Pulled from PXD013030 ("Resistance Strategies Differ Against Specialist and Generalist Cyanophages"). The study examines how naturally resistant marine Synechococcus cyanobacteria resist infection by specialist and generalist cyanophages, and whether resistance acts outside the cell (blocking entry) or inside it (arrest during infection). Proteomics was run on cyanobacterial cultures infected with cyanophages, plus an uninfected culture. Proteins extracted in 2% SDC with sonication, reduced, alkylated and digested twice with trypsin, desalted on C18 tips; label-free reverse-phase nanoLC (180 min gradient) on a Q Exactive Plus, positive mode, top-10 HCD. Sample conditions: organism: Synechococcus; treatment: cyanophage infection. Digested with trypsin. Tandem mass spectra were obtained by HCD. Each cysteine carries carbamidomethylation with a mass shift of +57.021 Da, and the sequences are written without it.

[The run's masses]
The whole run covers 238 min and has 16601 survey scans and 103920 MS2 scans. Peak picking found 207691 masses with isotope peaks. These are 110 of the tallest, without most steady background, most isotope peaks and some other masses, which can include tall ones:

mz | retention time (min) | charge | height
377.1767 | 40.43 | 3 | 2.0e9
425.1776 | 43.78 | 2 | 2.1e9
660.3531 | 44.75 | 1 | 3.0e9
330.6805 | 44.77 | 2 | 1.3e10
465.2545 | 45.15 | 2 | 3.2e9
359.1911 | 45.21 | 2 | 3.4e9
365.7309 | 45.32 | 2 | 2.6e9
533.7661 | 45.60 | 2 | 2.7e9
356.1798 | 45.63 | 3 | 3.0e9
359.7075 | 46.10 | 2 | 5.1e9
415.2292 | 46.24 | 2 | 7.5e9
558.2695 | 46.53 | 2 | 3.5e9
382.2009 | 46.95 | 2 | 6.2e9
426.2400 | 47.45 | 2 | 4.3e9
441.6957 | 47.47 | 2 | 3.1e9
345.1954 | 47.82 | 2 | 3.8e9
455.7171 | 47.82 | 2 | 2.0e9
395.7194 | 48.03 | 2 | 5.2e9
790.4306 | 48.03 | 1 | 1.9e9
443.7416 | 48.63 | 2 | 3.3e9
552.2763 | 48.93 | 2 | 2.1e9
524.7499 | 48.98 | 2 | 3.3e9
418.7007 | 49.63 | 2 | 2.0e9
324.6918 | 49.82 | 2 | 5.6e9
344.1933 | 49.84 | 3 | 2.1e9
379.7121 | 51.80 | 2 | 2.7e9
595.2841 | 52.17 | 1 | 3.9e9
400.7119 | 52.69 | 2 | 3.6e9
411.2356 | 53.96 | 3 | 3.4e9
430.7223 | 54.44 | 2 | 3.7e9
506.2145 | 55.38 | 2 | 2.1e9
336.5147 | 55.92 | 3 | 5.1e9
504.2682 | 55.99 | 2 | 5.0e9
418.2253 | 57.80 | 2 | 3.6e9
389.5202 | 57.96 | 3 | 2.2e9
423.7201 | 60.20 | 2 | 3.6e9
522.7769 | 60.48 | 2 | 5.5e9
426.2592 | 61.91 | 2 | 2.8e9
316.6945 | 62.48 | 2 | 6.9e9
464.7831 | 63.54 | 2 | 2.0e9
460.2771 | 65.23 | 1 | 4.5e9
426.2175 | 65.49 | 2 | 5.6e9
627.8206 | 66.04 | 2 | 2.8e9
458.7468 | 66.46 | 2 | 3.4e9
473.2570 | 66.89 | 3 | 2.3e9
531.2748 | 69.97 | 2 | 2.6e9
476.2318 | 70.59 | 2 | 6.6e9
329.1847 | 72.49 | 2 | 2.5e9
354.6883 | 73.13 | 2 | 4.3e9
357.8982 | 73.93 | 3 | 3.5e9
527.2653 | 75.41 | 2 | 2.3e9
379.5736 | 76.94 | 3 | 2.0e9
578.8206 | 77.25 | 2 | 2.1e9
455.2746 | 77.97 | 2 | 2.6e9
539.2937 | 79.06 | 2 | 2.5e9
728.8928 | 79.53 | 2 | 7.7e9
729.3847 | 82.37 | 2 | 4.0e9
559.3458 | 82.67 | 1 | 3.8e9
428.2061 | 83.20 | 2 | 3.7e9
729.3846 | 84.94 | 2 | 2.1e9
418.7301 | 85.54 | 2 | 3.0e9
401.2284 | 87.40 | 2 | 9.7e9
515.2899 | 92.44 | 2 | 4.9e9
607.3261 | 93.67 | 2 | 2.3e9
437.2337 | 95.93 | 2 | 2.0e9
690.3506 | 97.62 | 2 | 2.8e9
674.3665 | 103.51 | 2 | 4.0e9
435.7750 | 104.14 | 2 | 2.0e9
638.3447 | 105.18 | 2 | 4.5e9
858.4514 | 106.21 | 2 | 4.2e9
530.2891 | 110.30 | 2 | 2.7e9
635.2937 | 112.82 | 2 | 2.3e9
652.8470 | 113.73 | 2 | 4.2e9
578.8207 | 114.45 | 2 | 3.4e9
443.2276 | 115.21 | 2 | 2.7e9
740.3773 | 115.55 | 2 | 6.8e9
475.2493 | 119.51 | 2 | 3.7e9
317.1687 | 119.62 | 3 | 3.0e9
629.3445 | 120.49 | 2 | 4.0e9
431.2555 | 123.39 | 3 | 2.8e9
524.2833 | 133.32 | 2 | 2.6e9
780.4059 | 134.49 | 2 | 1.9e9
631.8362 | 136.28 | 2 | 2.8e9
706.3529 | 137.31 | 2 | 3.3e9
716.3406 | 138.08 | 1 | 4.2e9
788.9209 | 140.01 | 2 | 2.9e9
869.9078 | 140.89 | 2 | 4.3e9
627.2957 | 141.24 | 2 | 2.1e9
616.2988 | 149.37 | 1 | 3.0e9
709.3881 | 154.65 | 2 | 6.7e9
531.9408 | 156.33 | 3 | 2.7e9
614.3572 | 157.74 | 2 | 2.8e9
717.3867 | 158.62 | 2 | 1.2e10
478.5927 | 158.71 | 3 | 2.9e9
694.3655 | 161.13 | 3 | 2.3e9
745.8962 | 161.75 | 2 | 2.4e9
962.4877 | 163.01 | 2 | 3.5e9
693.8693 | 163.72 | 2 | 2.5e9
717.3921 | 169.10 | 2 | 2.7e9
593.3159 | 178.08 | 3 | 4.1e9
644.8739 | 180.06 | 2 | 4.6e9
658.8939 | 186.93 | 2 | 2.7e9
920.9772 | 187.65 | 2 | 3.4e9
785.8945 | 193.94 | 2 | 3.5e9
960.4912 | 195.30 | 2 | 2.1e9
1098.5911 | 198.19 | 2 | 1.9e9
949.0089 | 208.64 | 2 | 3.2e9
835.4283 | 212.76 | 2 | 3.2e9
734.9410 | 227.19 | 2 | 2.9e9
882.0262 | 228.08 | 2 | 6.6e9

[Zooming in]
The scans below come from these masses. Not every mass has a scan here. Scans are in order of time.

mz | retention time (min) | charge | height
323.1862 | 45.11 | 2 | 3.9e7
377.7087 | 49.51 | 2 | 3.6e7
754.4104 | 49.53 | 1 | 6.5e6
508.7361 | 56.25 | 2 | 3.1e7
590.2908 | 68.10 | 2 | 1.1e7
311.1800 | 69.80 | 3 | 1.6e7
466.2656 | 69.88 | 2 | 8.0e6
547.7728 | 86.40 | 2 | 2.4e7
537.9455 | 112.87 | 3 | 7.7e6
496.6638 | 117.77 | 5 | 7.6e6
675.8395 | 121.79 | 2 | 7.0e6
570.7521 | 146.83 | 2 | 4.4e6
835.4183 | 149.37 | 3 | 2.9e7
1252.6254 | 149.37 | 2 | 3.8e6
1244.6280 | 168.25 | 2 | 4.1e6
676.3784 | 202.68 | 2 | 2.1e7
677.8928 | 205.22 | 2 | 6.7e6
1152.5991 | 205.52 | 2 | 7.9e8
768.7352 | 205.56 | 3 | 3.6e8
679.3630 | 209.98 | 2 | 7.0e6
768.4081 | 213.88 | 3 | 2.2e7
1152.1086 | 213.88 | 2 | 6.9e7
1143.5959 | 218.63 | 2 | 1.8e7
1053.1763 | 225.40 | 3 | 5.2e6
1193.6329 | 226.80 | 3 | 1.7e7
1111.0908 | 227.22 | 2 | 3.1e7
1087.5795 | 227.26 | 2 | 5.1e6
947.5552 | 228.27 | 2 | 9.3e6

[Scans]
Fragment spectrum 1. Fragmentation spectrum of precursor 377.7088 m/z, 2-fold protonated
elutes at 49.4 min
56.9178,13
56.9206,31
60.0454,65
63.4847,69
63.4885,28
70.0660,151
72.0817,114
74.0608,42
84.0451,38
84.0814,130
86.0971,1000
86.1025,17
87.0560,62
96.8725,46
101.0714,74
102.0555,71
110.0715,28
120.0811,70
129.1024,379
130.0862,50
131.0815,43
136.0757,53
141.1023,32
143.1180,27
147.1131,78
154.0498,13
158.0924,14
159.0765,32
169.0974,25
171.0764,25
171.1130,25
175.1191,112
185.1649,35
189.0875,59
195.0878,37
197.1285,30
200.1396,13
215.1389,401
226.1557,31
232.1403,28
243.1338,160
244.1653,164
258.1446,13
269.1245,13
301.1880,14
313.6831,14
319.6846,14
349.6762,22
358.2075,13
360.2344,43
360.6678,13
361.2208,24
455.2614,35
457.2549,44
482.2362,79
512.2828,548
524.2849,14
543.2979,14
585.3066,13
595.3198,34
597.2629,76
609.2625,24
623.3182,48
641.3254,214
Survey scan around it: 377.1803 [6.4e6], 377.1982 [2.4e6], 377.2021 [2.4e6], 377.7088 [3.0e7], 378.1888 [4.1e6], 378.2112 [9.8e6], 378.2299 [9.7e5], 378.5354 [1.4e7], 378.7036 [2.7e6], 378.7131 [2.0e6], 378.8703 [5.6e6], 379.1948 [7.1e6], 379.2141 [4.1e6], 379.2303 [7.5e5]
Rank 1: LEGPNPK - firm, 99%
Assigned peaks:
70.0660  immonium P
84.0451  immonium E-H2O
84.0814  immonium K-NH3
86.0971  immonium L/I
87.0560  immonium N
102.0555  immonium E
129.1024  y1-H2O
130.0862  y1-NH3
147.1131  y1
215.1389  a2
226.1557  y2-H2O
243.1338  b2
244.1653  y2
269.1245  internal GPN
358.2075  y3
455.2614  y4
512.2828  y5
623.3182  y6-H2O
641.3254  y6

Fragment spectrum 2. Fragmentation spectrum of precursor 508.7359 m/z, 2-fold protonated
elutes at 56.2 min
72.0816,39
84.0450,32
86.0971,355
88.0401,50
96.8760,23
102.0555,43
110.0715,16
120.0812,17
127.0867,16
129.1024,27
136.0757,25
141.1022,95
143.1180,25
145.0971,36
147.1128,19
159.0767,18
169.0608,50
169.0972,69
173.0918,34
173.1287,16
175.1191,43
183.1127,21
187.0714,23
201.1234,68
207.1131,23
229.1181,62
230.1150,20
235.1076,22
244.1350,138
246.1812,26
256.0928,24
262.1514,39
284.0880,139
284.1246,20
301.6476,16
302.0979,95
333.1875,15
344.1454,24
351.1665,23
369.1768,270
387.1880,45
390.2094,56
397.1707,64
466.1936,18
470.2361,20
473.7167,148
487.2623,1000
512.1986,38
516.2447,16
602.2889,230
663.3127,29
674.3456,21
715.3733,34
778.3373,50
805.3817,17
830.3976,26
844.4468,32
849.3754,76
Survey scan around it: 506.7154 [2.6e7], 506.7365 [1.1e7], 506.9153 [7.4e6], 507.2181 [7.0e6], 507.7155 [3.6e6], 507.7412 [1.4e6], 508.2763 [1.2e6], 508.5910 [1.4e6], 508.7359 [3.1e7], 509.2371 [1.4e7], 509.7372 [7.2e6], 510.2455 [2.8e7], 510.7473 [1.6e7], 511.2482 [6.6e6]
Rank 1: EGDIDPGASR - firm, 99%
Assigned peaks:
84.0450  immonium E-H2O
86.0971  immonium L/I
88.0401  immonium D
102.0555  a1
159.0767  a2
169.0608  b2-H2O
175.1191  y1
187.0714  b2
201.1234  internal DI-CO
229.1181  internal DI
244.1350  y5^2
262.1514  y2
284.0880  b3-H2O
301.6476  y6^2
302.0979  b3
333.1875  y3
344.1454  internal DID
390.2094  y4
397.1707  b4-H2O
470.2361  y5-NH3
487.2623  y5
512.1986  b5-H2O
602.2889  y6
715.3733  y7
830.3976  y8

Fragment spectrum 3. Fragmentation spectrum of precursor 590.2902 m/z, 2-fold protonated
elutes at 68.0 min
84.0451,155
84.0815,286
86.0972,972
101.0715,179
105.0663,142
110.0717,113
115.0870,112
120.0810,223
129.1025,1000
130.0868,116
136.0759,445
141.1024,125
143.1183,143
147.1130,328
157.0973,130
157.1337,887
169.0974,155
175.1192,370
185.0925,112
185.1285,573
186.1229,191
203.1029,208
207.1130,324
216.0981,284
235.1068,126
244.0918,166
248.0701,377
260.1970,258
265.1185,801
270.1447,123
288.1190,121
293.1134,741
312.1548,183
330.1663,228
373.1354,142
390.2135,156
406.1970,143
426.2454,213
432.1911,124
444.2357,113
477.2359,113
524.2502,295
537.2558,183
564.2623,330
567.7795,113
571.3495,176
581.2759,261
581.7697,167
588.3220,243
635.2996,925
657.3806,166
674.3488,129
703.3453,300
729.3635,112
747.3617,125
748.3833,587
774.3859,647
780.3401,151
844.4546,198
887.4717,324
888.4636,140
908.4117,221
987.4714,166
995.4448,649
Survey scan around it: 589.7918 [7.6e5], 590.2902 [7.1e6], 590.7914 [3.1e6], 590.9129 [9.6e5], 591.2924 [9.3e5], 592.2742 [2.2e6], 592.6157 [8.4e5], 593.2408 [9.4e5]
Rank 1: ALSCIASENSK - firm, 99%
Assigned peaks:
84.0451  immonium E-H2O
84.0815  immonium K-NH3
86.0972  immonium L/I
129.1025  y1-H2O
130.0868  y1-NH3
147.1130  y1
157.1337  a2
185.1285  b2
288.1190  internal ASE
432.1911  b4
564.2623  y5
581.7697  precursor-NH3^2
635.2996  y6
703.3453  b7
748.3833  y7
908.4117  y8
995.4448  y9

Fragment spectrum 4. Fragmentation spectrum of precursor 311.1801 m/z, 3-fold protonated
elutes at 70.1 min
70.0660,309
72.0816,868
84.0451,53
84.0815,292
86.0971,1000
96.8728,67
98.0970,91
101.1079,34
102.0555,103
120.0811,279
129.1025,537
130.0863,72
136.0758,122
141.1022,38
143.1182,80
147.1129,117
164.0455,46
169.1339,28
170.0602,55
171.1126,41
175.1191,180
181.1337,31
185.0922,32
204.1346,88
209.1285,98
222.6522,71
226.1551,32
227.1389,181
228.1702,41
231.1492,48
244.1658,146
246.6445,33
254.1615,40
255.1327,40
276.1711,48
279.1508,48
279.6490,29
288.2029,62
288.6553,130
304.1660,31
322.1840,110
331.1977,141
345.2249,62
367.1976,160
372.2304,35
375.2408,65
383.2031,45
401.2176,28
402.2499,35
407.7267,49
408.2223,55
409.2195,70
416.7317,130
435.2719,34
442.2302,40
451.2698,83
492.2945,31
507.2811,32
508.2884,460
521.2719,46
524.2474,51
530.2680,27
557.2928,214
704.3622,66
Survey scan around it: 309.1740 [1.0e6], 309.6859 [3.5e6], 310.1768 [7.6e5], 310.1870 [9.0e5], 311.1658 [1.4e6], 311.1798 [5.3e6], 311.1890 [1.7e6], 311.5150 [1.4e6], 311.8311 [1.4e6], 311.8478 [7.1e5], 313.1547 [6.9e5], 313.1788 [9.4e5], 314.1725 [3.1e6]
Rank 1: VKFPESPK - firm, 99%
Assigned peaks:
70.0660  immonium P
72.0816  immonium V
84.0451  immonium E-H2O
84.0815  immonium K-NH3
101.1079  immonium K
102.0555  immonium E
120.0811  immonium F
129.1025  y1-H2O
130.0863  y1-NH3
147.1129  y1
226.1551  y2-H2O
227.1389  y2-NH3
228.1702  b2
244.1658  y2
279.1508  y5^2
331.1977  y3
375.2408  b3
407.7267  y7-H2O^2
408.2223  y7-NH3^2
416.7317  y7^2
442.2302  y4-H2O
557.2928  y5
704.3622  y6

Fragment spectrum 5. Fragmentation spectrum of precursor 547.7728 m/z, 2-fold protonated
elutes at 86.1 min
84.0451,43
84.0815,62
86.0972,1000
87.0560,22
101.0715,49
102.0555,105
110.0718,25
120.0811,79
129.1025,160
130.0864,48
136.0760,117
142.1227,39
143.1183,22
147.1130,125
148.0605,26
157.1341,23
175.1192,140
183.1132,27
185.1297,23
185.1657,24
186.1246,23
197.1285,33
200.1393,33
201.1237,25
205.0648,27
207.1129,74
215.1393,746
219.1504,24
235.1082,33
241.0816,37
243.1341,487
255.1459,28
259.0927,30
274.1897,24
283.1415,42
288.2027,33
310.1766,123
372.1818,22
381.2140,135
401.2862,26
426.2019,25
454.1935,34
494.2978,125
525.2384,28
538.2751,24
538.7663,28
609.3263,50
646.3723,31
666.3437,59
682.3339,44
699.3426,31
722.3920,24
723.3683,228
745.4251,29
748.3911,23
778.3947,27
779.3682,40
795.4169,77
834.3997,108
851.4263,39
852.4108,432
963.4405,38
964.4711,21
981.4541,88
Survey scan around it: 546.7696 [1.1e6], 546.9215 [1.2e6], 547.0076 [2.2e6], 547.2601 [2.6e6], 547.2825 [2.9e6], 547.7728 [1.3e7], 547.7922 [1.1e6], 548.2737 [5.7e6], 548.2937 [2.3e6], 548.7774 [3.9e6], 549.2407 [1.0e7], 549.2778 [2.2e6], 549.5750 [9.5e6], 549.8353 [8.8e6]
Rank 1: LEEGGN[+0.9840]LAYK - firm, 99%
Assigned peaks:
84.0451  immonium E-H2O
84.0815  immonium K-NH3
86.0972  immonium L/I
102.0555  immonium E
129.1025  y1-H2O
130.0864  y1-NH3
136.0760  immonium Y
147.1130  y1
157.1341  internal LA-CO
185.1297  internal LA
207.1129  internal AY-CO
215.1393  a2
235.1082  internal AY
241.0816  internal EE-H2O
243.1341  b2
259.0927  internal EE
310.1766  y2
381.2140  y3
494.2978  y4
538.7663  precursor-H2O^2
609.3263  y5
666.3437  y6
723.3683  y7
834.3997  y8-H2O
852.4108  y8
963.4405  y9-H2O
981.4541  y9

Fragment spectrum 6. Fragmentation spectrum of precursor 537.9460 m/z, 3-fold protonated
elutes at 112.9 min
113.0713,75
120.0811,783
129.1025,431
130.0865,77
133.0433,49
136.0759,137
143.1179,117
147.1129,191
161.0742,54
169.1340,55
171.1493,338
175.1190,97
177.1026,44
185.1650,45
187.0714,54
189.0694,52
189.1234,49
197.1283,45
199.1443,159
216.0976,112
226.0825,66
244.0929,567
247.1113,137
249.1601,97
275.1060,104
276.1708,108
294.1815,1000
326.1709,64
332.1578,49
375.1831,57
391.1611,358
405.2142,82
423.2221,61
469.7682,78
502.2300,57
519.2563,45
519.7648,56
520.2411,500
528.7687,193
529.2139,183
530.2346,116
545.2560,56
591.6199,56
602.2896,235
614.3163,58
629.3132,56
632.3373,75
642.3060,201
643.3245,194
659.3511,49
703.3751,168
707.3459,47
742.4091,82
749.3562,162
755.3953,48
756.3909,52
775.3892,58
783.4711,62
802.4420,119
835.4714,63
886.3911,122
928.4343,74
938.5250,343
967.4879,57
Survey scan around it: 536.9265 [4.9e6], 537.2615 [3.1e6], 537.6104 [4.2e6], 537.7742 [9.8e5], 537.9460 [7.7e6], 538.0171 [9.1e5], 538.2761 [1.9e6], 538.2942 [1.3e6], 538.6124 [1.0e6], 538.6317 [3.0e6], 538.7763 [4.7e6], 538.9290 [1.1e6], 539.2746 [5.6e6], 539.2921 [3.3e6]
Rank 1: VVADAGCPVVLMHSR picked at isotope +1 - tentative, 60%
Assigned peaks:
133.0433  immonium C(cam)
171.1493  a2
175.1190  y1
199.1443  b2
469.7682  y8^2
643.3245  y5
742.4091  y6
756.3909  y14^2
938.5250  y8

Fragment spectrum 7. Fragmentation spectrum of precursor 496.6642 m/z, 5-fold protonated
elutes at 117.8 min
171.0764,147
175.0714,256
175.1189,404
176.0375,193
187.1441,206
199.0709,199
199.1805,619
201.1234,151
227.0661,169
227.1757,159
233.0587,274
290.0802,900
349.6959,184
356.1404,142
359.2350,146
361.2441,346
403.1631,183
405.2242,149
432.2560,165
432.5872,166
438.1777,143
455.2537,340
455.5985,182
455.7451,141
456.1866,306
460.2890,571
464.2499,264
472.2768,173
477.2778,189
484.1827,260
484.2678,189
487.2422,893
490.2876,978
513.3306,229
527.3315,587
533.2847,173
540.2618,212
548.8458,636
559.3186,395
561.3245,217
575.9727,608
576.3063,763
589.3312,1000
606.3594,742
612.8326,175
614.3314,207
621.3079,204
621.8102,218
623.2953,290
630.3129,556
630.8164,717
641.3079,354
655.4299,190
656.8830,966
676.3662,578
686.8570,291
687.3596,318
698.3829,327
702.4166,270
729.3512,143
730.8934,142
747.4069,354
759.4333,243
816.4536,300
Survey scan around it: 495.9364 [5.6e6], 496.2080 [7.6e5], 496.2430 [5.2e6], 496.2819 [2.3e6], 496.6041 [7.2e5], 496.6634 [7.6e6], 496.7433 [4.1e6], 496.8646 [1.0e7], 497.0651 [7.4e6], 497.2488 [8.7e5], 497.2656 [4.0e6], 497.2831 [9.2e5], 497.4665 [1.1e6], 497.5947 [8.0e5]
Rank 1: M[+15.9949]AHLATIGAHHVN[+0.9840]GVAALHSDLVK - fair, 70% or MAH[+15.9949]LATIGAHHVN[+0.9840]GVAALHSDLVK - speculative, 15%
Same sequence; the site is what is uncertain.
Assigned peaks under the best match:
349.6959  y6^2
356.1404  b3
405.2242  b4-CH4SO
477.2778  y9^2
533.2847  y15^3
540.2618  b5
561.3245  y5
575.9727  y17^3
576.3063  y17^3 iso1
612.8326  y12^2
623.2953  b6-H2O
641.3079  b6
698.3829  y6
730.8934  y14^2

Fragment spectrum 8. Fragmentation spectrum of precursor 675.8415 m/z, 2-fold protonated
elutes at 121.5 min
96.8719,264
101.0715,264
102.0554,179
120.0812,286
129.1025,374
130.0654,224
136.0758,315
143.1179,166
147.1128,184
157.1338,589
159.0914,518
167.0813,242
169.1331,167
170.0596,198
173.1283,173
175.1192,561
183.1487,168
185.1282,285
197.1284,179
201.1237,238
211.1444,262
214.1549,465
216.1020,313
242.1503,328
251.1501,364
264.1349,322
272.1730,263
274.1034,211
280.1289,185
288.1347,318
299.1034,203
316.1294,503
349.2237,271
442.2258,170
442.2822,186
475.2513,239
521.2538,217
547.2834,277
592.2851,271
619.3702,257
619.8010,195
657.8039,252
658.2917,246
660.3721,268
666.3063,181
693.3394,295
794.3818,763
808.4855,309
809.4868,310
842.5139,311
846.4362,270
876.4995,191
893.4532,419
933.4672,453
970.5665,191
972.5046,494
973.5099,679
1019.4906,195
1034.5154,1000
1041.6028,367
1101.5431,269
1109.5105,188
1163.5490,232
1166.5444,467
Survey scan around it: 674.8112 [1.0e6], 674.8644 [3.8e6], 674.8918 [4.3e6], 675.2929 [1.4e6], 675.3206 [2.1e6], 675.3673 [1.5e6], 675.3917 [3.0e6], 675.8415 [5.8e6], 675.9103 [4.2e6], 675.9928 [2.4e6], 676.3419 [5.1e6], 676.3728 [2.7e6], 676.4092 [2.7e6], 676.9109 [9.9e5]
Rank 1: ALGSEVTTAMSGAR - firm, 99%
Assigned peaks:
102.0554  immonium E
157.1338  a2
175.1192  y1
185.1282  b2
214.1549  a3
242.1503  b3
274.1034  internal GSE
521.2538  y5
592.2851  y6
693.3394  y7
794.3818  y8
893.4532  y9
1109.5105  y11
1166.5444  y12

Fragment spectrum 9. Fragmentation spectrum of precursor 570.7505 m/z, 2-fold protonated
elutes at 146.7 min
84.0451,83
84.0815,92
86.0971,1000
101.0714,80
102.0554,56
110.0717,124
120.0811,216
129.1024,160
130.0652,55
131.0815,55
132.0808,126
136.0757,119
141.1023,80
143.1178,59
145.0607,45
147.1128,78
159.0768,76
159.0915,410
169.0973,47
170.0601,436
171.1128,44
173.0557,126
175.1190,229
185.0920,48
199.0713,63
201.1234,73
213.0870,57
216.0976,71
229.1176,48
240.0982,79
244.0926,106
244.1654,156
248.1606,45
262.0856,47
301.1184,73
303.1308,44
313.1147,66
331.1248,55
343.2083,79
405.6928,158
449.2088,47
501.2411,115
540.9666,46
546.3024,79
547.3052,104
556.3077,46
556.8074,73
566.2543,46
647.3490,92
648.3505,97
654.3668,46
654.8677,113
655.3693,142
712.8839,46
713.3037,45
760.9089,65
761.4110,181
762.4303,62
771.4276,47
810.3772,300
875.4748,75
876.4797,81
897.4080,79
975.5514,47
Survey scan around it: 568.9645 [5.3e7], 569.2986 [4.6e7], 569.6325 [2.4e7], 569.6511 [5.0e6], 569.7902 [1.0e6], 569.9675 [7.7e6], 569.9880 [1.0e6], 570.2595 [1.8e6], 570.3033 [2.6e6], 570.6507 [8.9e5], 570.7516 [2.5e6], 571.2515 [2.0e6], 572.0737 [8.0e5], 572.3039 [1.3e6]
Rank 1: N[+0.9840]GASPFEFDR - firm, 98%
Assigned peaks:
84.0451  immonium E-H2O
102.0554  immonium E
120.0811  immonium F
145.0607  a2
173.0557  b2
175.1190  y1
216.0976  a3
244.0926  b3
303.1308  a4
313.1147  b4-H2O
331.1248  b4
405.6928  y6^2
449.2088  y7^2
566.2543  y4
810.3772  y6
897.4080  y7

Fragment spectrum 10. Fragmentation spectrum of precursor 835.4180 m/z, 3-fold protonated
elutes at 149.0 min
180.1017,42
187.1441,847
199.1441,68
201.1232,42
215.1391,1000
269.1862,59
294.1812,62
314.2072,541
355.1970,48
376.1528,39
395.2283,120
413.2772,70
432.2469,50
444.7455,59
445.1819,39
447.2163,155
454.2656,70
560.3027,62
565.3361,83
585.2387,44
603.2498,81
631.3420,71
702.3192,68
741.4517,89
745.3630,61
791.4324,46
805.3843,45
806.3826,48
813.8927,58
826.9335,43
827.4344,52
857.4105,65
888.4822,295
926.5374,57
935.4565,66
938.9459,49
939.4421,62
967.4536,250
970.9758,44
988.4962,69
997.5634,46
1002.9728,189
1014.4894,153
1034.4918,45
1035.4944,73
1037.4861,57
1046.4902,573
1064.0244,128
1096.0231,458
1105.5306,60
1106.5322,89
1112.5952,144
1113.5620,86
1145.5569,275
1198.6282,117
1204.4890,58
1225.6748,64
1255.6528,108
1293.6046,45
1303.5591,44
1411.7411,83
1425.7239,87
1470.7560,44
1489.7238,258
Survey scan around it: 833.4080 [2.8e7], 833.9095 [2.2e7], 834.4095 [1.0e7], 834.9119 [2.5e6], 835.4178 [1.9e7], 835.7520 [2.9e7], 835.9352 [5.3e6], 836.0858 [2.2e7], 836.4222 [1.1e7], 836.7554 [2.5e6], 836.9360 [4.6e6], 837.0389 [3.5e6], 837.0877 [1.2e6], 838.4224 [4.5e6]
Rank 1: TLVVSAGYSHPVEM[+15.9949]EPPEGITFK - firm, 99%
Assigned peaks:
187.1441  a2
199.1441  internal VV
215.1391  b2
294.1812  y2
314.2072  b3
376.1528  internal VEM[+15.9949]
395.2283  y3
413.2772  b4
444.7455  y8^2
445.1819  internal GYSH
565.3361  y5
745.3630  y13^2
791.4324  b8
805.3843  y14-NH3^2
813.8927  y14^2
857.4105  b16^2
888.4822  y8
935.4565  y17-CH4SO^2
938.9459  y16^2
939.4421  y16^2 iso1
967.4536  y17^2
970.9758  y18-CH4SO^2
1002.9728  y18^2
1014.4894  y19-CH4SO^2
1037.4861  y19-H2O^2
1046.4902  y19^2
1064.0244  y20-CH4SO^2
1096.0231  y20^2
1113.5620  y21-CH4SO^2
1145.5569  y21^2
1293.6046  y11
1425.7239  y13-CH4SO
1489.7238  y13

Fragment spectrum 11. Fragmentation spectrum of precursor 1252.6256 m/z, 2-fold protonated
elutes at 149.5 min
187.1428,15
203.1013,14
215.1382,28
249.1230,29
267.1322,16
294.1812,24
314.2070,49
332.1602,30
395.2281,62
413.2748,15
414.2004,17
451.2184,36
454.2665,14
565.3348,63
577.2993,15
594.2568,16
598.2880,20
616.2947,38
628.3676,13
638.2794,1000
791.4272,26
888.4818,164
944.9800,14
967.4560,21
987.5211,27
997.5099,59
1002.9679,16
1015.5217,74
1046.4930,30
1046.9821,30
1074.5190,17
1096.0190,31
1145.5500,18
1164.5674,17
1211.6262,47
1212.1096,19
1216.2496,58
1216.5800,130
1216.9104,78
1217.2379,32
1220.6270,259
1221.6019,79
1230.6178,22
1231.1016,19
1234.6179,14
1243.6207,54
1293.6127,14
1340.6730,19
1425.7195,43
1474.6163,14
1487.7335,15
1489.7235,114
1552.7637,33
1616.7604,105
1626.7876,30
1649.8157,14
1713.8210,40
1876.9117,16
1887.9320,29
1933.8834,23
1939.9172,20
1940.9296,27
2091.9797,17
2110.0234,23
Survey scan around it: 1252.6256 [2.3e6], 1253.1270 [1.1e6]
Same neutral mass as scan 10, at another charge. Recurring here: scan 10's y8, y11, y13, y17^2, y18^2, y19^2, y20^2 and y21^2.
Rank 1: TLVVSAGYSHPVEM[+15.9949]EPPEGITFK - firm, 99%
Assigned peaks:
187.1428  a2
215.1382  b2
294.1812  y2
314.2070  b3
395.2281  y3
413.2748  b4
565.3348  y5
628.3676  b7
791.4272  b8
888.4818  y8
967.4560  y17^2
987.5211  a10
997.5099  b10-H2O
1002.9679  y18^2
1015.5217  b10
1046.4930  y19^2
1096.0190  y20^2
1145.5500  y21^2
1164.5674  y10
1211.6262  b12
1220.6270  precursor-CH4SO^2
1243.6207  precursor-H2O^2
1293.6127  y11
1340.6730  b13
1425.7195  y13-CH4SO
1487.7335  b14
1489.7235  y13
1552.7637  b15-CH4SO
1616.7604  b15
1626.7876  y14
1649.8157  y15-CH4SO
1713.8210  b16
1876.9117  y16
1933.8834  y17
1939.9172  b18
1940.9296  y18-CH4SO
2091.9797  y19
2110.0234  b20

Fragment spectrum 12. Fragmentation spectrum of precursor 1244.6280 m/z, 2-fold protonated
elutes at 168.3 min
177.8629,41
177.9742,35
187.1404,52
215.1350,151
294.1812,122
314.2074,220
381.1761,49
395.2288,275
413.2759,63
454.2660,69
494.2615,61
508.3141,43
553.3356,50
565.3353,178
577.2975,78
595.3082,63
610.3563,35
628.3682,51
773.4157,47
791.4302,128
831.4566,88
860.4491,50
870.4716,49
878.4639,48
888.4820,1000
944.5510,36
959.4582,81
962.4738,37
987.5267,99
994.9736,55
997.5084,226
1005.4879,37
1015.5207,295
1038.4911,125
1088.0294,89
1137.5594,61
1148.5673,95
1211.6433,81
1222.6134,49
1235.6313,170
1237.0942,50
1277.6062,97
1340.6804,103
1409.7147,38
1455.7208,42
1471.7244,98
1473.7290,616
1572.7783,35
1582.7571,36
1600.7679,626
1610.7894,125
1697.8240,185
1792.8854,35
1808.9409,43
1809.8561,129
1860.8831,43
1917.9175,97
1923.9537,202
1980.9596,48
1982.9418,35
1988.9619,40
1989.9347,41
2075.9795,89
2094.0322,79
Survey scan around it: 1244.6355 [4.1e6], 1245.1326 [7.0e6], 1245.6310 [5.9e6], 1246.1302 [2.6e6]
Against scan 10, the neutral mass is about 15.99 Da lighter. The peaks in common include that scan's b3, b4, b8, y2, y3, y5 and y8. Shifted by that mass, divided by the ion's charge: scan 10's y11 to 1277.6062, y13 to 1473.7290, y17^2 to 959.4582, y18^2 to 994.9736, y19^2 to 1038.4911.
Rank 1: TLVVSAGYSHPVEMEPPEGITFK - firm, 99%
Assigned peaks:
294.1812  y2
314.2074  b3
381.1761  internal PPEG
395.2288  y3
413.2759  b4
494.2615  internal PPEGI
508.3141  y4
553.3356  b6-H2O
565.3353  y5
595.3082  internal PPEGIT
610.3563  b7-H2O
628.3682  b7
773.4157  b8-H2O
791.4302  b8
860.4491  b9-H2O
870.4716  y8-H2O
878.4639  b9
888.4820  y8
959.4582  y17^2
987.5267  a10
994.9736  y18^2
997.5084  b10-H2O
1015.5207  b10
1038.4911  y19^2
1088.0294  y20^2
1137.5594  y21^2
1148.5673  y10
1211.6433  b12
1235.6313  precursor-H2O^2
1277.6062  y11
1340.6804  b13
1455.7208  y13-H2O
1471.7244  b14
1473.7290  y13
1572.7783  a15
1582.7571  b15-H2O
1600.7679  b15
1610.7894  y14
1697.8240  b16
1860.8831  y16
1917.9175  y17
2075.9795  y19
2094.0322  b20

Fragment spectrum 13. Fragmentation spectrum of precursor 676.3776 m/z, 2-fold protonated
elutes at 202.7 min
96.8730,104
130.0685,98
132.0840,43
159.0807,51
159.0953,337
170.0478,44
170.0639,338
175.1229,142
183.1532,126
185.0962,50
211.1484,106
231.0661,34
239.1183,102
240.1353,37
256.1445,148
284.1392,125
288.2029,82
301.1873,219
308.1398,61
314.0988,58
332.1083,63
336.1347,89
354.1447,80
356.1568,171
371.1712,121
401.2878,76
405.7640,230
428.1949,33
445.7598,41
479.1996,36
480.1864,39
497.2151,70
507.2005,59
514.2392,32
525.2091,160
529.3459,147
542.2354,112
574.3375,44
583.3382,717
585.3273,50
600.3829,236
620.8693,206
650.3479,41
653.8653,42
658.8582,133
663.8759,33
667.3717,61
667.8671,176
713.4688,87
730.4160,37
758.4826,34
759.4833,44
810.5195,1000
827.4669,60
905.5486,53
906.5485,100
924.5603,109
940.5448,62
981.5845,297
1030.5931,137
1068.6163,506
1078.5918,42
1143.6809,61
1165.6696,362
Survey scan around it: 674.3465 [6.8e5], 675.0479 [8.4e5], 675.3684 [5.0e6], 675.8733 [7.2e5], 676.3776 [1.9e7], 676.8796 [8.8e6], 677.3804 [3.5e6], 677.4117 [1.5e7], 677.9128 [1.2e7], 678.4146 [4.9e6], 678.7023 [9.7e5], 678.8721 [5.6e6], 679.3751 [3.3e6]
Rank 1: WPSGNPLAQILR - firm, 99%
Assigned peaks:
256.1445  a2
284.1392  b2
288.2029  y2
356.1568  internal PSGN
371.1712  b3
401.2878  y3
405.7640  y7^2
428.1949  b4
514.2392  a5
525.2091  b5-NH3
529.3459  y4
542.2354  b5
574.3375  y11-H2O^2
583.3382  y11^2
600.3829  y5
667.3717  precursor-H2O^2
667.8671  precursor-NH3^2
713.4688  y6
810.5195  y7
924.5603  y8
981.5845  y9
1068.6163  y10
1165.6696  y11

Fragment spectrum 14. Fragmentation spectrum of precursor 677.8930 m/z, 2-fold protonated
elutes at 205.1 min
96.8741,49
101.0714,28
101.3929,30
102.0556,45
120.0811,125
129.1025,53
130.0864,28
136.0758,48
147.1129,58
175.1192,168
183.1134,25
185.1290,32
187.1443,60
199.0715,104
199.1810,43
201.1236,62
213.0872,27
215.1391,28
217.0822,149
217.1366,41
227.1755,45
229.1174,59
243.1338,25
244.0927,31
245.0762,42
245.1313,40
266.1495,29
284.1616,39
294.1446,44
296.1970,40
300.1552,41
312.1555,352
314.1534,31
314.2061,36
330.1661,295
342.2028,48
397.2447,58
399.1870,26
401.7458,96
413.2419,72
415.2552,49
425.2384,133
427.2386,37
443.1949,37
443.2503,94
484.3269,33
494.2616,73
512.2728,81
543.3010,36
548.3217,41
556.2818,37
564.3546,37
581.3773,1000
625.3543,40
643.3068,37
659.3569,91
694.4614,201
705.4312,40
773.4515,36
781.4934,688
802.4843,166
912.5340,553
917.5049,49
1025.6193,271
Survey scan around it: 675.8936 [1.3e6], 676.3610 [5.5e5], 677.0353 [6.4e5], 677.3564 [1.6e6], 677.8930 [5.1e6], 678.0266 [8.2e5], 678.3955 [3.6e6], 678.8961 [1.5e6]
Rank 1: ESILMSLPPLVR - firm, 99%
Assigned peaks:
102.0556  a1
175.1192  y1
183.1134  internal SI-H2O
199.0715  b2-H2O
199.1810  internal IL-CO
201.1236  internal SI
217.0822  b2
217.1366  internal LM-CO
227.1755  internal IL
245.1313  internal LM
296.1970  internal SIL-H2O
312.1555  b3-H2O
314.2061  internal SIL
330.1661  b3
415.2552  a4
425.2384  b4-H2O
443.2503  b4
484.3269  y4
556.2818  b5-H2O
564.3546  y5-NH3
581.3773  y5
643.3068  b6-H2O
694.4614  y6
781.4934  y7
912.5340  y8
1025.6193  y9

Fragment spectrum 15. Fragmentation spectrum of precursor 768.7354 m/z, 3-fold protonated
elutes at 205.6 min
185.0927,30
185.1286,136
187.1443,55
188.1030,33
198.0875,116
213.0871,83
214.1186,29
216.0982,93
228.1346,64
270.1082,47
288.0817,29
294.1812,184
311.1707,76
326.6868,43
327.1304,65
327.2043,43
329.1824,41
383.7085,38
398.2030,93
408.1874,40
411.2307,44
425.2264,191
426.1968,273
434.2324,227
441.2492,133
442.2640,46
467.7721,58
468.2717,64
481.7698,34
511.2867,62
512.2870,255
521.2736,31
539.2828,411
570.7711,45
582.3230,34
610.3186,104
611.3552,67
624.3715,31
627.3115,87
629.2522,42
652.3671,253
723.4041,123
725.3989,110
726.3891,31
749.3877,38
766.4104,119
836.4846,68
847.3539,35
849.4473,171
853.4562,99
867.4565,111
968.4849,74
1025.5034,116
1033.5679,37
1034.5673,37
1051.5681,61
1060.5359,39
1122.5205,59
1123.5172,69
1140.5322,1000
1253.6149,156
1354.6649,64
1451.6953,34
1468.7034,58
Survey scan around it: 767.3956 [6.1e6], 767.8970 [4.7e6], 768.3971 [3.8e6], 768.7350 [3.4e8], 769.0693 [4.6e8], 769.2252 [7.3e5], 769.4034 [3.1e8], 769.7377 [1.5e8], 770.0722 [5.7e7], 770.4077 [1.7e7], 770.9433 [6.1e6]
Rank 1: ALPDGGVIINTLN[+0.9840]GDQNVAFFK - firm, 99%
Assigned peaks:
185.0927  internal PD-CO
185.1286  b2
188.1030  internal NT-CO
198.0875  internal NT-H2O
213.0871  internal PD
214.1186  internal NV
216.0982  internal NT
228.1346  internal IN
270.1082  internal PDG
288.0817  internal N[+0.9840]GD
294.1812  y2
311.1707  internal INT-H2O
327.1304  internal PDGG
327.2043  internal GGVI
329.1824  internal INT
426.1968  internal PDGGV
441.2492  y3
442.2640  internal IINT
512.2870  y4
539.2828  internal PDGGVI
570.7711  y10^2
582.3230  a7
610.3186  b7
611.3552  y5
627.3115  y11^2
723.4041  b8
725.3989  y6
836.4846  b9
853.4562  y7
968.4849  y8
1025.5034  y9
1033.5679  b11-H2O
1034.5673  b11-H2O iso1
1051.5681  b11
1060.5359  y20^2
1122.5205  y10-H2O
1123.5172  y10-H2O iso1
1140.5322  y10
1253.6149  y11
1354.6649  y12
1468.7034  y13

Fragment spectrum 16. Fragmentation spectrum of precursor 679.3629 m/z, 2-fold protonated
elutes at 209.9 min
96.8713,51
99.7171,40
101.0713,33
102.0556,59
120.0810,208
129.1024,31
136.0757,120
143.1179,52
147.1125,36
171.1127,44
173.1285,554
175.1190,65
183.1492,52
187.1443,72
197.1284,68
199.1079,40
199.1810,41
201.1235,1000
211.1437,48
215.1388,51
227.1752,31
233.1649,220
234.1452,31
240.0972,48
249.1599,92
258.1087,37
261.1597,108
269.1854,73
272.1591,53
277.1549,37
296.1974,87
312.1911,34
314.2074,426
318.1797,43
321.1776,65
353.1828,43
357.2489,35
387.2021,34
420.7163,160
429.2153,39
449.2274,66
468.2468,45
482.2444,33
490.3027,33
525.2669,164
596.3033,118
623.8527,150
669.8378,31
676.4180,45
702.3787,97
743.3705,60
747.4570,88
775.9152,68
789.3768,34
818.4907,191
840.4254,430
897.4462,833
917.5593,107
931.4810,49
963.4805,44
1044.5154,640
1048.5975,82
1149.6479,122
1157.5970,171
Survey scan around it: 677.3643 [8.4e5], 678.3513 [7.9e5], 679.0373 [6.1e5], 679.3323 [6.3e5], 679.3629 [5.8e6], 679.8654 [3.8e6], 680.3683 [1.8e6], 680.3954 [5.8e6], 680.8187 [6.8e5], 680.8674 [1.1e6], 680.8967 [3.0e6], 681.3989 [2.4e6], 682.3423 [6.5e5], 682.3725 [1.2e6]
Rank 1: SLLFGPFAGFSSK - firm, 99%
Assigned peaks:
120.0810  immonium F
129.1024  y1-H2O
147.1125  y1
173.1285  a2
199.1810  internal LL-CO
201.1235  b2
227.1752  internal LL
233.1649  internal LF-CO
234.1452  y2
261.1597  internal LF
296.1974  b3-H2O
314.2074  b3
318.1797  internal LFG
321.1776  y3
420.7163  y8^2
449.2274  y9^2
468.2468  y4
525.2669  y5
596.3033  y6
743.3705  y7
840.4254  y8
897.4462  y9
1044.5154  y10
1157.5970  y11

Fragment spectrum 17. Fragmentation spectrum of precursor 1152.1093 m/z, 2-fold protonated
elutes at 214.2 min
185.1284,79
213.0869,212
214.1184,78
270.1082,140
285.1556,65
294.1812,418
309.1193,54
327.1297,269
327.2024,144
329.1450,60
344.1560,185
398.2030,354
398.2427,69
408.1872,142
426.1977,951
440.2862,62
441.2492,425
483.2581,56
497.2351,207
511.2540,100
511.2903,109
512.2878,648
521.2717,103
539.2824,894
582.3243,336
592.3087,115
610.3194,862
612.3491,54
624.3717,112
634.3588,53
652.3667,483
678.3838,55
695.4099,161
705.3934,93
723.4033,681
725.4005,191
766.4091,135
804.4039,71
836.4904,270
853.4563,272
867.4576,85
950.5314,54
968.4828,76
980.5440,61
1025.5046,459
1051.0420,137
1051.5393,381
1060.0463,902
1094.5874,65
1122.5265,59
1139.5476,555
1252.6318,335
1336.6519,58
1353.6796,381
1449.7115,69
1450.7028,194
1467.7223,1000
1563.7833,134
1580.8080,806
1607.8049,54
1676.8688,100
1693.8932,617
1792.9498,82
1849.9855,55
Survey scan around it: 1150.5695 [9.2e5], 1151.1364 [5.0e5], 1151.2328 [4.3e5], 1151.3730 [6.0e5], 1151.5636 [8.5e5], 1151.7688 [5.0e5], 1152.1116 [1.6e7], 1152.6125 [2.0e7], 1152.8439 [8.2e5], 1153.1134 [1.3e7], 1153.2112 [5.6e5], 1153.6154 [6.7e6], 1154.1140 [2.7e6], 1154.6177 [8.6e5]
Compared with scan 15, this peptide measures about 0.98 Da lighter. Recurring here: scan 15's b9, y2, y3, y4, y6, y7, y8 and y9. Moved by the same mass, divided by the ion's charge: that scan's y10 to 1139.5476, y11 to 1252.6318, y12 to 1353.6796, y13 to 1467.7223, y20^2 to 1060.0463.
Rank 1: ALPDGGVIINTLNGDQNVAFFK - firm, 99%
Assigned peaks:
185.1284  b2
213.0869  internal PD
214.1184  internal NV
270.1082  internal PDG
285.1556  internal LNG
294.1812  y2
327.1297  internal PDGG
327.2024  internal GGVI
329.1450  internal DGGV
426.1977  internal PDGGV
440.2862  internal VIIN
441.2492  y3
483.2581  a6
511.2540  b6
512.2878  y4
539.2824  internal PDGGVI
582.3243  a7
592.3087  b7-H2O
610.3194  b7
695.4099  a8
705.3934  b8-H2O
723.4033  b8
725.4005  y6
836.4904  b9
853.4563  y7
950.5314  b10
968.4828  y8
1025.5046  y9
1051.0420  y20-H2O^2
1051.5393  y20-NH3^2
1060.0463  y20^2
1122.5265  y10-NH3
1139.5476  y10
1252.6318  y11
1336.6519  y12-NH3
1353.6796  y12
1449.7115  y13-H2O
1450.7028  y13-NH3
1467.7223  y13
1563.7833  y14-NH3
1580.8080  y14
1676.8688  y15-NH3
1693.8932  y15
1792.9498  y16
1849.9855  y17

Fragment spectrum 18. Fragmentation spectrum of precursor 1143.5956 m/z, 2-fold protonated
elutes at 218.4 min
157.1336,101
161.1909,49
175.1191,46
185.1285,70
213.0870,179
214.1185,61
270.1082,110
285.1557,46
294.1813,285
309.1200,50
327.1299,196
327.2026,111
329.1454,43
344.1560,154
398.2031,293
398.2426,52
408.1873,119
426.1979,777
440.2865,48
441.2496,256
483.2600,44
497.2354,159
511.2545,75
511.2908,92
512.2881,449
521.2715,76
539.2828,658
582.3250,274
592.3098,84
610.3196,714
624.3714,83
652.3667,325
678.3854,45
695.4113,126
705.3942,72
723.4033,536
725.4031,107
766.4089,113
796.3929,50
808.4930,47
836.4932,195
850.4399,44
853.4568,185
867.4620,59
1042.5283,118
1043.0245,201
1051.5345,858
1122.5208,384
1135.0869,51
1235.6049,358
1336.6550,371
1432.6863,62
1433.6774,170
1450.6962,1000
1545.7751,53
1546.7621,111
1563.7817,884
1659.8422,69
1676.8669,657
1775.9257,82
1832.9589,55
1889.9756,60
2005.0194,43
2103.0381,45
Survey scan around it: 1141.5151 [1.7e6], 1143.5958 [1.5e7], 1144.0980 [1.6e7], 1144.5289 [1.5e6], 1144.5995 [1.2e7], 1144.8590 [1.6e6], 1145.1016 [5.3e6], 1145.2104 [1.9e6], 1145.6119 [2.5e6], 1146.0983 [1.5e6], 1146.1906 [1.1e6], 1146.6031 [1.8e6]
Compared with scan 17, the neutral mass is about 17.03 Da lighter. Shared peaks include scan 17's b7, b8, b9, y2, y3, y4, y6 and y7. Shifted by that mass: scan 17's y10 to 1122.5208, y11 to 1235.6049, y12 to 1336.6550, y13 to 1450.6962, y14 to 1563.7817.
Rank 1: ALPDGGVIINTLN[-17.0265]GDQNVAFFK - fair, 70%
Assigned peaks:
157.1336  a2
185.1285  b2
213.0870  internal PD
214.1185  internal NV
270.1082  internal PDG
285.1557  internal NVA
294.1813  y2
327.1299  internal PDGG
327.2026  internal GGVI
329.1454  internal DGGV
426.1979  internal NTLN[-17.0265]
440.2865  internal VIIN
441.2496  y3
483.2600  a6
511.2545  b6
512.2881  y4
539.2828  internal PDGGVI
582.3250  a7
592.3098  b7-H2O
610.3196  b7
695.4113  a8
705.3942  b8-H2O
723.4033  b8
725.4031  y6
808.4930  a9
836.4932  b9
853.4568  y7
1042.5283  y20-H2O^2
1043.0245  y20-NH3^2
1051.5345  y20^2
1122.5208  y10
1135.0869  precursor-NH3^2
1235.6049  y11
1336.6550  y12
1432.6863  y13-H2O
1433.6774  y13-NH3
1450.6962  y13
1545.7751  y14-H2O
1546.7621  y14-NH3
1563.7817  y14
1659.8422  y15-NH3
1676.8669  y15
1775.9257  y16
1832.9589  y17
1889.9756  y18
2005.0194  y19

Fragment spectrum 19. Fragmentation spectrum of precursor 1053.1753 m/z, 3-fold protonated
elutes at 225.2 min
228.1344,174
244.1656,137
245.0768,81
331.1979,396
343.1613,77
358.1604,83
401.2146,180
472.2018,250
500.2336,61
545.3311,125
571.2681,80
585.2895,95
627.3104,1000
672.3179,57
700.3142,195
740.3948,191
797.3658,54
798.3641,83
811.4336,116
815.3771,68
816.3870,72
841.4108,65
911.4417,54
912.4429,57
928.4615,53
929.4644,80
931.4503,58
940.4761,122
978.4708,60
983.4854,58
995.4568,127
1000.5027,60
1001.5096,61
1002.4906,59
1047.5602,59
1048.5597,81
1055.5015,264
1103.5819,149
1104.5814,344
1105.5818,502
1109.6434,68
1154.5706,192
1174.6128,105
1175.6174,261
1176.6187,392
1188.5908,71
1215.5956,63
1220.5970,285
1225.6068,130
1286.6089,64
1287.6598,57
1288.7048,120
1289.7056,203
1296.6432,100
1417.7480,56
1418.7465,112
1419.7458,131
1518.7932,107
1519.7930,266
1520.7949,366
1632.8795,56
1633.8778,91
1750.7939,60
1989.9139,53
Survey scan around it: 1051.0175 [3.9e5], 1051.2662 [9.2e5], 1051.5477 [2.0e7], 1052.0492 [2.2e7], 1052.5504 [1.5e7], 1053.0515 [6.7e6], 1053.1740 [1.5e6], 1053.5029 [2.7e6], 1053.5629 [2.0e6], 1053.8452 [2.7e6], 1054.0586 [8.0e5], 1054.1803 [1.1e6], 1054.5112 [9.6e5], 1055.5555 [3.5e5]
Rank 1: ALEGEAEW[+15.9949]EAKIEELM[+15.9949]AAVDEAIPEPER - speculative, 30%
Assigned peaks:
401.2146  y3
500.2336  b5
571.2681  b6
627.3104  y5
672.3179  a7
700.3142  b7
740.3948  y6
811.4336  y7
940.4761  y8
1055.5015  y9
1154.5706  y10
1220.5970  y21-H2O^2
1225.6068  y11
1296.6432  y12

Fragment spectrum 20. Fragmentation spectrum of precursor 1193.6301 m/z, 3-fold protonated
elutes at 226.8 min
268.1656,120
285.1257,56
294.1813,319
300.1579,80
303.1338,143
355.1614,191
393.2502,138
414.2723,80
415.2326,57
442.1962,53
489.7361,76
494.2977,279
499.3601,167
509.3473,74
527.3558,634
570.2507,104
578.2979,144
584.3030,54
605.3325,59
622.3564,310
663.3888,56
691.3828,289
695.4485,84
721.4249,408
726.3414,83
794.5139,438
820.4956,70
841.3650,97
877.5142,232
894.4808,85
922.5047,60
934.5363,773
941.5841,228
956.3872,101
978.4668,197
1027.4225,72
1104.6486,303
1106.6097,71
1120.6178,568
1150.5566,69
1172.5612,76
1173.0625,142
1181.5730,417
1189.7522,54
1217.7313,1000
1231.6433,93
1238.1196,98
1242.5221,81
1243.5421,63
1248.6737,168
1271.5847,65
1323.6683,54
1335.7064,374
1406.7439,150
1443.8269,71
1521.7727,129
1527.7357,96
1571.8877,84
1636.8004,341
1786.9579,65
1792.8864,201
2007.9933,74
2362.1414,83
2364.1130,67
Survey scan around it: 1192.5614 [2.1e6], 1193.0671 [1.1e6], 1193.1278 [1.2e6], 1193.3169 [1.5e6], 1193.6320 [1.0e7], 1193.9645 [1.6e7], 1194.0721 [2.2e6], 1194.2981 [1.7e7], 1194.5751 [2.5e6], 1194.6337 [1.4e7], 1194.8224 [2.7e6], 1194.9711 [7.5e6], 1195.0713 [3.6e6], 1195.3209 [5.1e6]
Rank 1: KVSVIPAVFYLPEQSQGVDDASQWGGVVQTVFK - firm, 99%
Assigned peaks:
268.1656  internal PAV
294.1813  y2
355.1614  internal PEQ
393.2502  y3
414.2723  b4
415.2326  internal PAVF
442.1962  internal PEQS
494.2977  y4
499.3601  a5
509.3473  b5-H2O
527.3558  b5
570.2507  internal PEQSQ
578.2979  internal PAVFY
605.3325  y5-NH3
622.3564  y5
691.3828  internal PAVFYL
695.4485  b7
721.4249  y6
794.5139  b8
820.4956  y7
877.5142  y8
922.5047  b17^2
934.5363  y9
941.5841  b9
1104.6486  b10
1120.6178  y10
1172.5612  y22-H2O^2
1173.0625  y22-NH3^2
1181.5730  y22^2
1217.7313  b11
1231.6433  y11-NH3
1238.1196  y23^2
1248.6737  y11
1335.7064  y12
1406.7439  y13
1443.8269  b13
1521.7727  y14
1571.8877  b14
1636.8004  y15
1792.8864  y17
2007.9933  y19
2362.1414  y22

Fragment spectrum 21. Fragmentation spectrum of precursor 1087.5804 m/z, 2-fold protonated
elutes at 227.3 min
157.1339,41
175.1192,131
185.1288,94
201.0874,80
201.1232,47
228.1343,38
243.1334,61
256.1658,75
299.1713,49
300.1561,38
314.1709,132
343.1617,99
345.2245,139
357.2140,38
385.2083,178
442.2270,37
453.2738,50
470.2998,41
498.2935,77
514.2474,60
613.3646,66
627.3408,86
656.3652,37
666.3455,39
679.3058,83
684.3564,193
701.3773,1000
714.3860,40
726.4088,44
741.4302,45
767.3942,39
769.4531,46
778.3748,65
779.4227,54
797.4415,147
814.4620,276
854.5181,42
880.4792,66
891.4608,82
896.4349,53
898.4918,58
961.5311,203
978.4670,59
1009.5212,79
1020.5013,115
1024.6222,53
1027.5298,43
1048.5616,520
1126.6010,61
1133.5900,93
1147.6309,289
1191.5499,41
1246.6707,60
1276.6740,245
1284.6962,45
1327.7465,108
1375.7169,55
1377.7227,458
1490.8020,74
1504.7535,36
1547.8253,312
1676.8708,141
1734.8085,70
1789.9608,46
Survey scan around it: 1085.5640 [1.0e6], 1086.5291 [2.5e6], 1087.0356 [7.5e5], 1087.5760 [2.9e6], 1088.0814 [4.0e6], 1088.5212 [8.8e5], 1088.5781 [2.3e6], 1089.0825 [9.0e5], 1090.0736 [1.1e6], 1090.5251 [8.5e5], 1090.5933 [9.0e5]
Rank 1: ALAELEGLTEVSFLPCVGLR - firm, 99%
Assigned peaks:
157.1339  a2
175.1192  y1
185.1288  b2
201.0874  internal AE
243.1334  internal EL
256.1658  b3
300.1561  internal LEG
314.1709  internal LAE
345.2245  y3
357.2140  a4
385.2083  b4
470.2998  a5
498.2935  b5
627.3408  b6
656.3652  a7
666.3455  b7-H2O
684.3564  b7
701.3773  y6
797.4415  b8
814.4620  y7
880.4792  b9-H2O
898.4918  b9
961.5311  y8
1009.5212  b10-H2O
1027.5298  b10
1048.5616  y9
1126.6010  b11
1147.6309  y10
1276.6740  y11
1377.7227  y12
1490.8020  y13
1547.8253  y14
1676.8708  y15
1789.9608  y16

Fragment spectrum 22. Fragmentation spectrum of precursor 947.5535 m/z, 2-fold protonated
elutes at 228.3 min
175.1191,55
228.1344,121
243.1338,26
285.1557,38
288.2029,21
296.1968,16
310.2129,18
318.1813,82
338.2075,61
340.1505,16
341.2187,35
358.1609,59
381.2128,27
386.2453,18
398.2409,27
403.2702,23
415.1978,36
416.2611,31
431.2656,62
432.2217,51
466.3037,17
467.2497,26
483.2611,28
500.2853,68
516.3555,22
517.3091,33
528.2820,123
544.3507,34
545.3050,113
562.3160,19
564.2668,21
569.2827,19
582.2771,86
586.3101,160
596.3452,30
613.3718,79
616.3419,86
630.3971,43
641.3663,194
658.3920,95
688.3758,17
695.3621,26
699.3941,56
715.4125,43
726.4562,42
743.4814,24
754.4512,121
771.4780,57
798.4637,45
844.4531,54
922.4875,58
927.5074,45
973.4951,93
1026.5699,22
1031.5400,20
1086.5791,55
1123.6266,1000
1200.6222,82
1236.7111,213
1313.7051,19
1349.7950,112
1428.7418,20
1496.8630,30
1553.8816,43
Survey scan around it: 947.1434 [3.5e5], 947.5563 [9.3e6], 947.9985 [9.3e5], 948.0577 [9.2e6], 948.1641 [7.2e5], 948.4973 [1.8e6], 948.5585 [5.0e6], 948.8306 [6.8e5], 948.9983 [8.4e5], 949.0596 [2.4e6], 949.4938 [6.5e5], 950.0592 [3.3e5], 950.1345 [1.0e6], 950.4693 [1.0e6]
Rank 1: LNLGFLLPVEVLPGAWR - firm, 98%
Assigned peaks:
175.1191  y1
228.1344  b2
285.1557  internal NLG
310.2129  internal LPV
318.1813  internal LGF
341.2187  b3
381.2128  b4-NH3
398.2409  b4
431.2656  internal LGFL
432.2217  internal NLGF
528.2820  b5-NH3
545.3050  b5
562.3160  y10^2
569.2827  y5-NH3
586.3101  y5
630.3971  a6
641.3663  b6-NH3
658.3920  b6
699.3941  y6
743.4814  a7
754.4512  b7-NH3
771.4780  b7
798.4637  y7
927.5074  y8
1026.5699  y9
1123.6266  y10
1236.7111  y11
1349.7950  y12
1496.8630  y13
1553.8816  y14

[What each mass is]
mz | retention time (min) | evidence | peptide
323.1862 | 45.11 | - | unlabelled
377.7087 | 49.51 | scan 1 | LEGPNPK
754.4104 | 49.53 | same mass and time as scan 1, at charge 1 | LEGPNPK
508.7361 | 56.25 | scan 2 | EGDIDPGASR
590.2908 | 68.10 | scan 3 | ALSCIASENSK
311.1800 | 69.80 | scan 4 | VKFPESPK
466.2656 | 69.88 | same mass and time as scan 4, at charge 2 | VKFPESPK
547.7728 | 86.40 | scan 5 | LEEGGN[+0.9840]LAYK
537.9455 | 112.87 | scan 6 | VVADAGCPVVLMHSR picked at isotope +1 (uncertain)
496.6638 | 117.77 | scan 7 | M[+15.9949]AHLATIGAHHVN[+0.9840]GVAALHSDLVK (site uncertain)
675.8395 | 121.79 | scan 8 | ALGSEVTTAMSGAR
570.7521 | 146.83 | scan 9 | N[+0.9840]GASPFEFDR
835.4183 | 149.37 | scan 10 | TLVVSAGYSHPVEM[+15.9949]EPPEGITFK
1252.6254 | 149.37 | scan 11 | TLVVSAGYSHPVEM[+15.9949]EPPEGITFK
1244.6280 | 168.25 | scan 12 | TLVVSAGYSHPVEMEPPEGITFK
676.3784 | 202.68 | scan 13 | WPSGNPLAQILR
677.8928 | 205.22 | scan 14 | ESILMSLPPLVR
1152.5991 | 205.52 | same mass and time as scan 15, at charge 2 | ALPDGGVIINTLN[+0.9840]GDQNVAFFK
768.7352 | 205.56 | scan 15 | ALPDGGVIINTLN[+0.9840]GDQNVAFFK
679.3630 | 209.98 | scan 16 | SLLFGPFAGFSSK
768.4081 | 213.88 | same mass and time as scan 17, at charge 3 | ALPDGGVIINTLNGDQNVAFFK
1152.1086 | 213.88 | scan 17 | ALPDGGVIINTLNGDQNVAFFK
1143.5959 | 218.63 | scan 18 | ALPDGGVIINTLN[-17.0265]GDQNVAFFK (uncertain)
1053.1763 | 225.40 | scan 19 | ALEGEAEW[+15.9949]EAKIEELM[+15.9949]AAVDEAIPEPER (only a guess)
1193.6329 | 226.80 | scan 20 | KVSVIPAVFYLPEQSQGVDDASQWGGVVQTVFK
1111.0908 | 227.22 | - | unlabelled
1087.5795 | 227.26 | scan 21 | ALAELEGLTEVSFLPCVGLR
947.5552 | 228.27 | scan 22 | LNLGFLLPVEVLPGAWR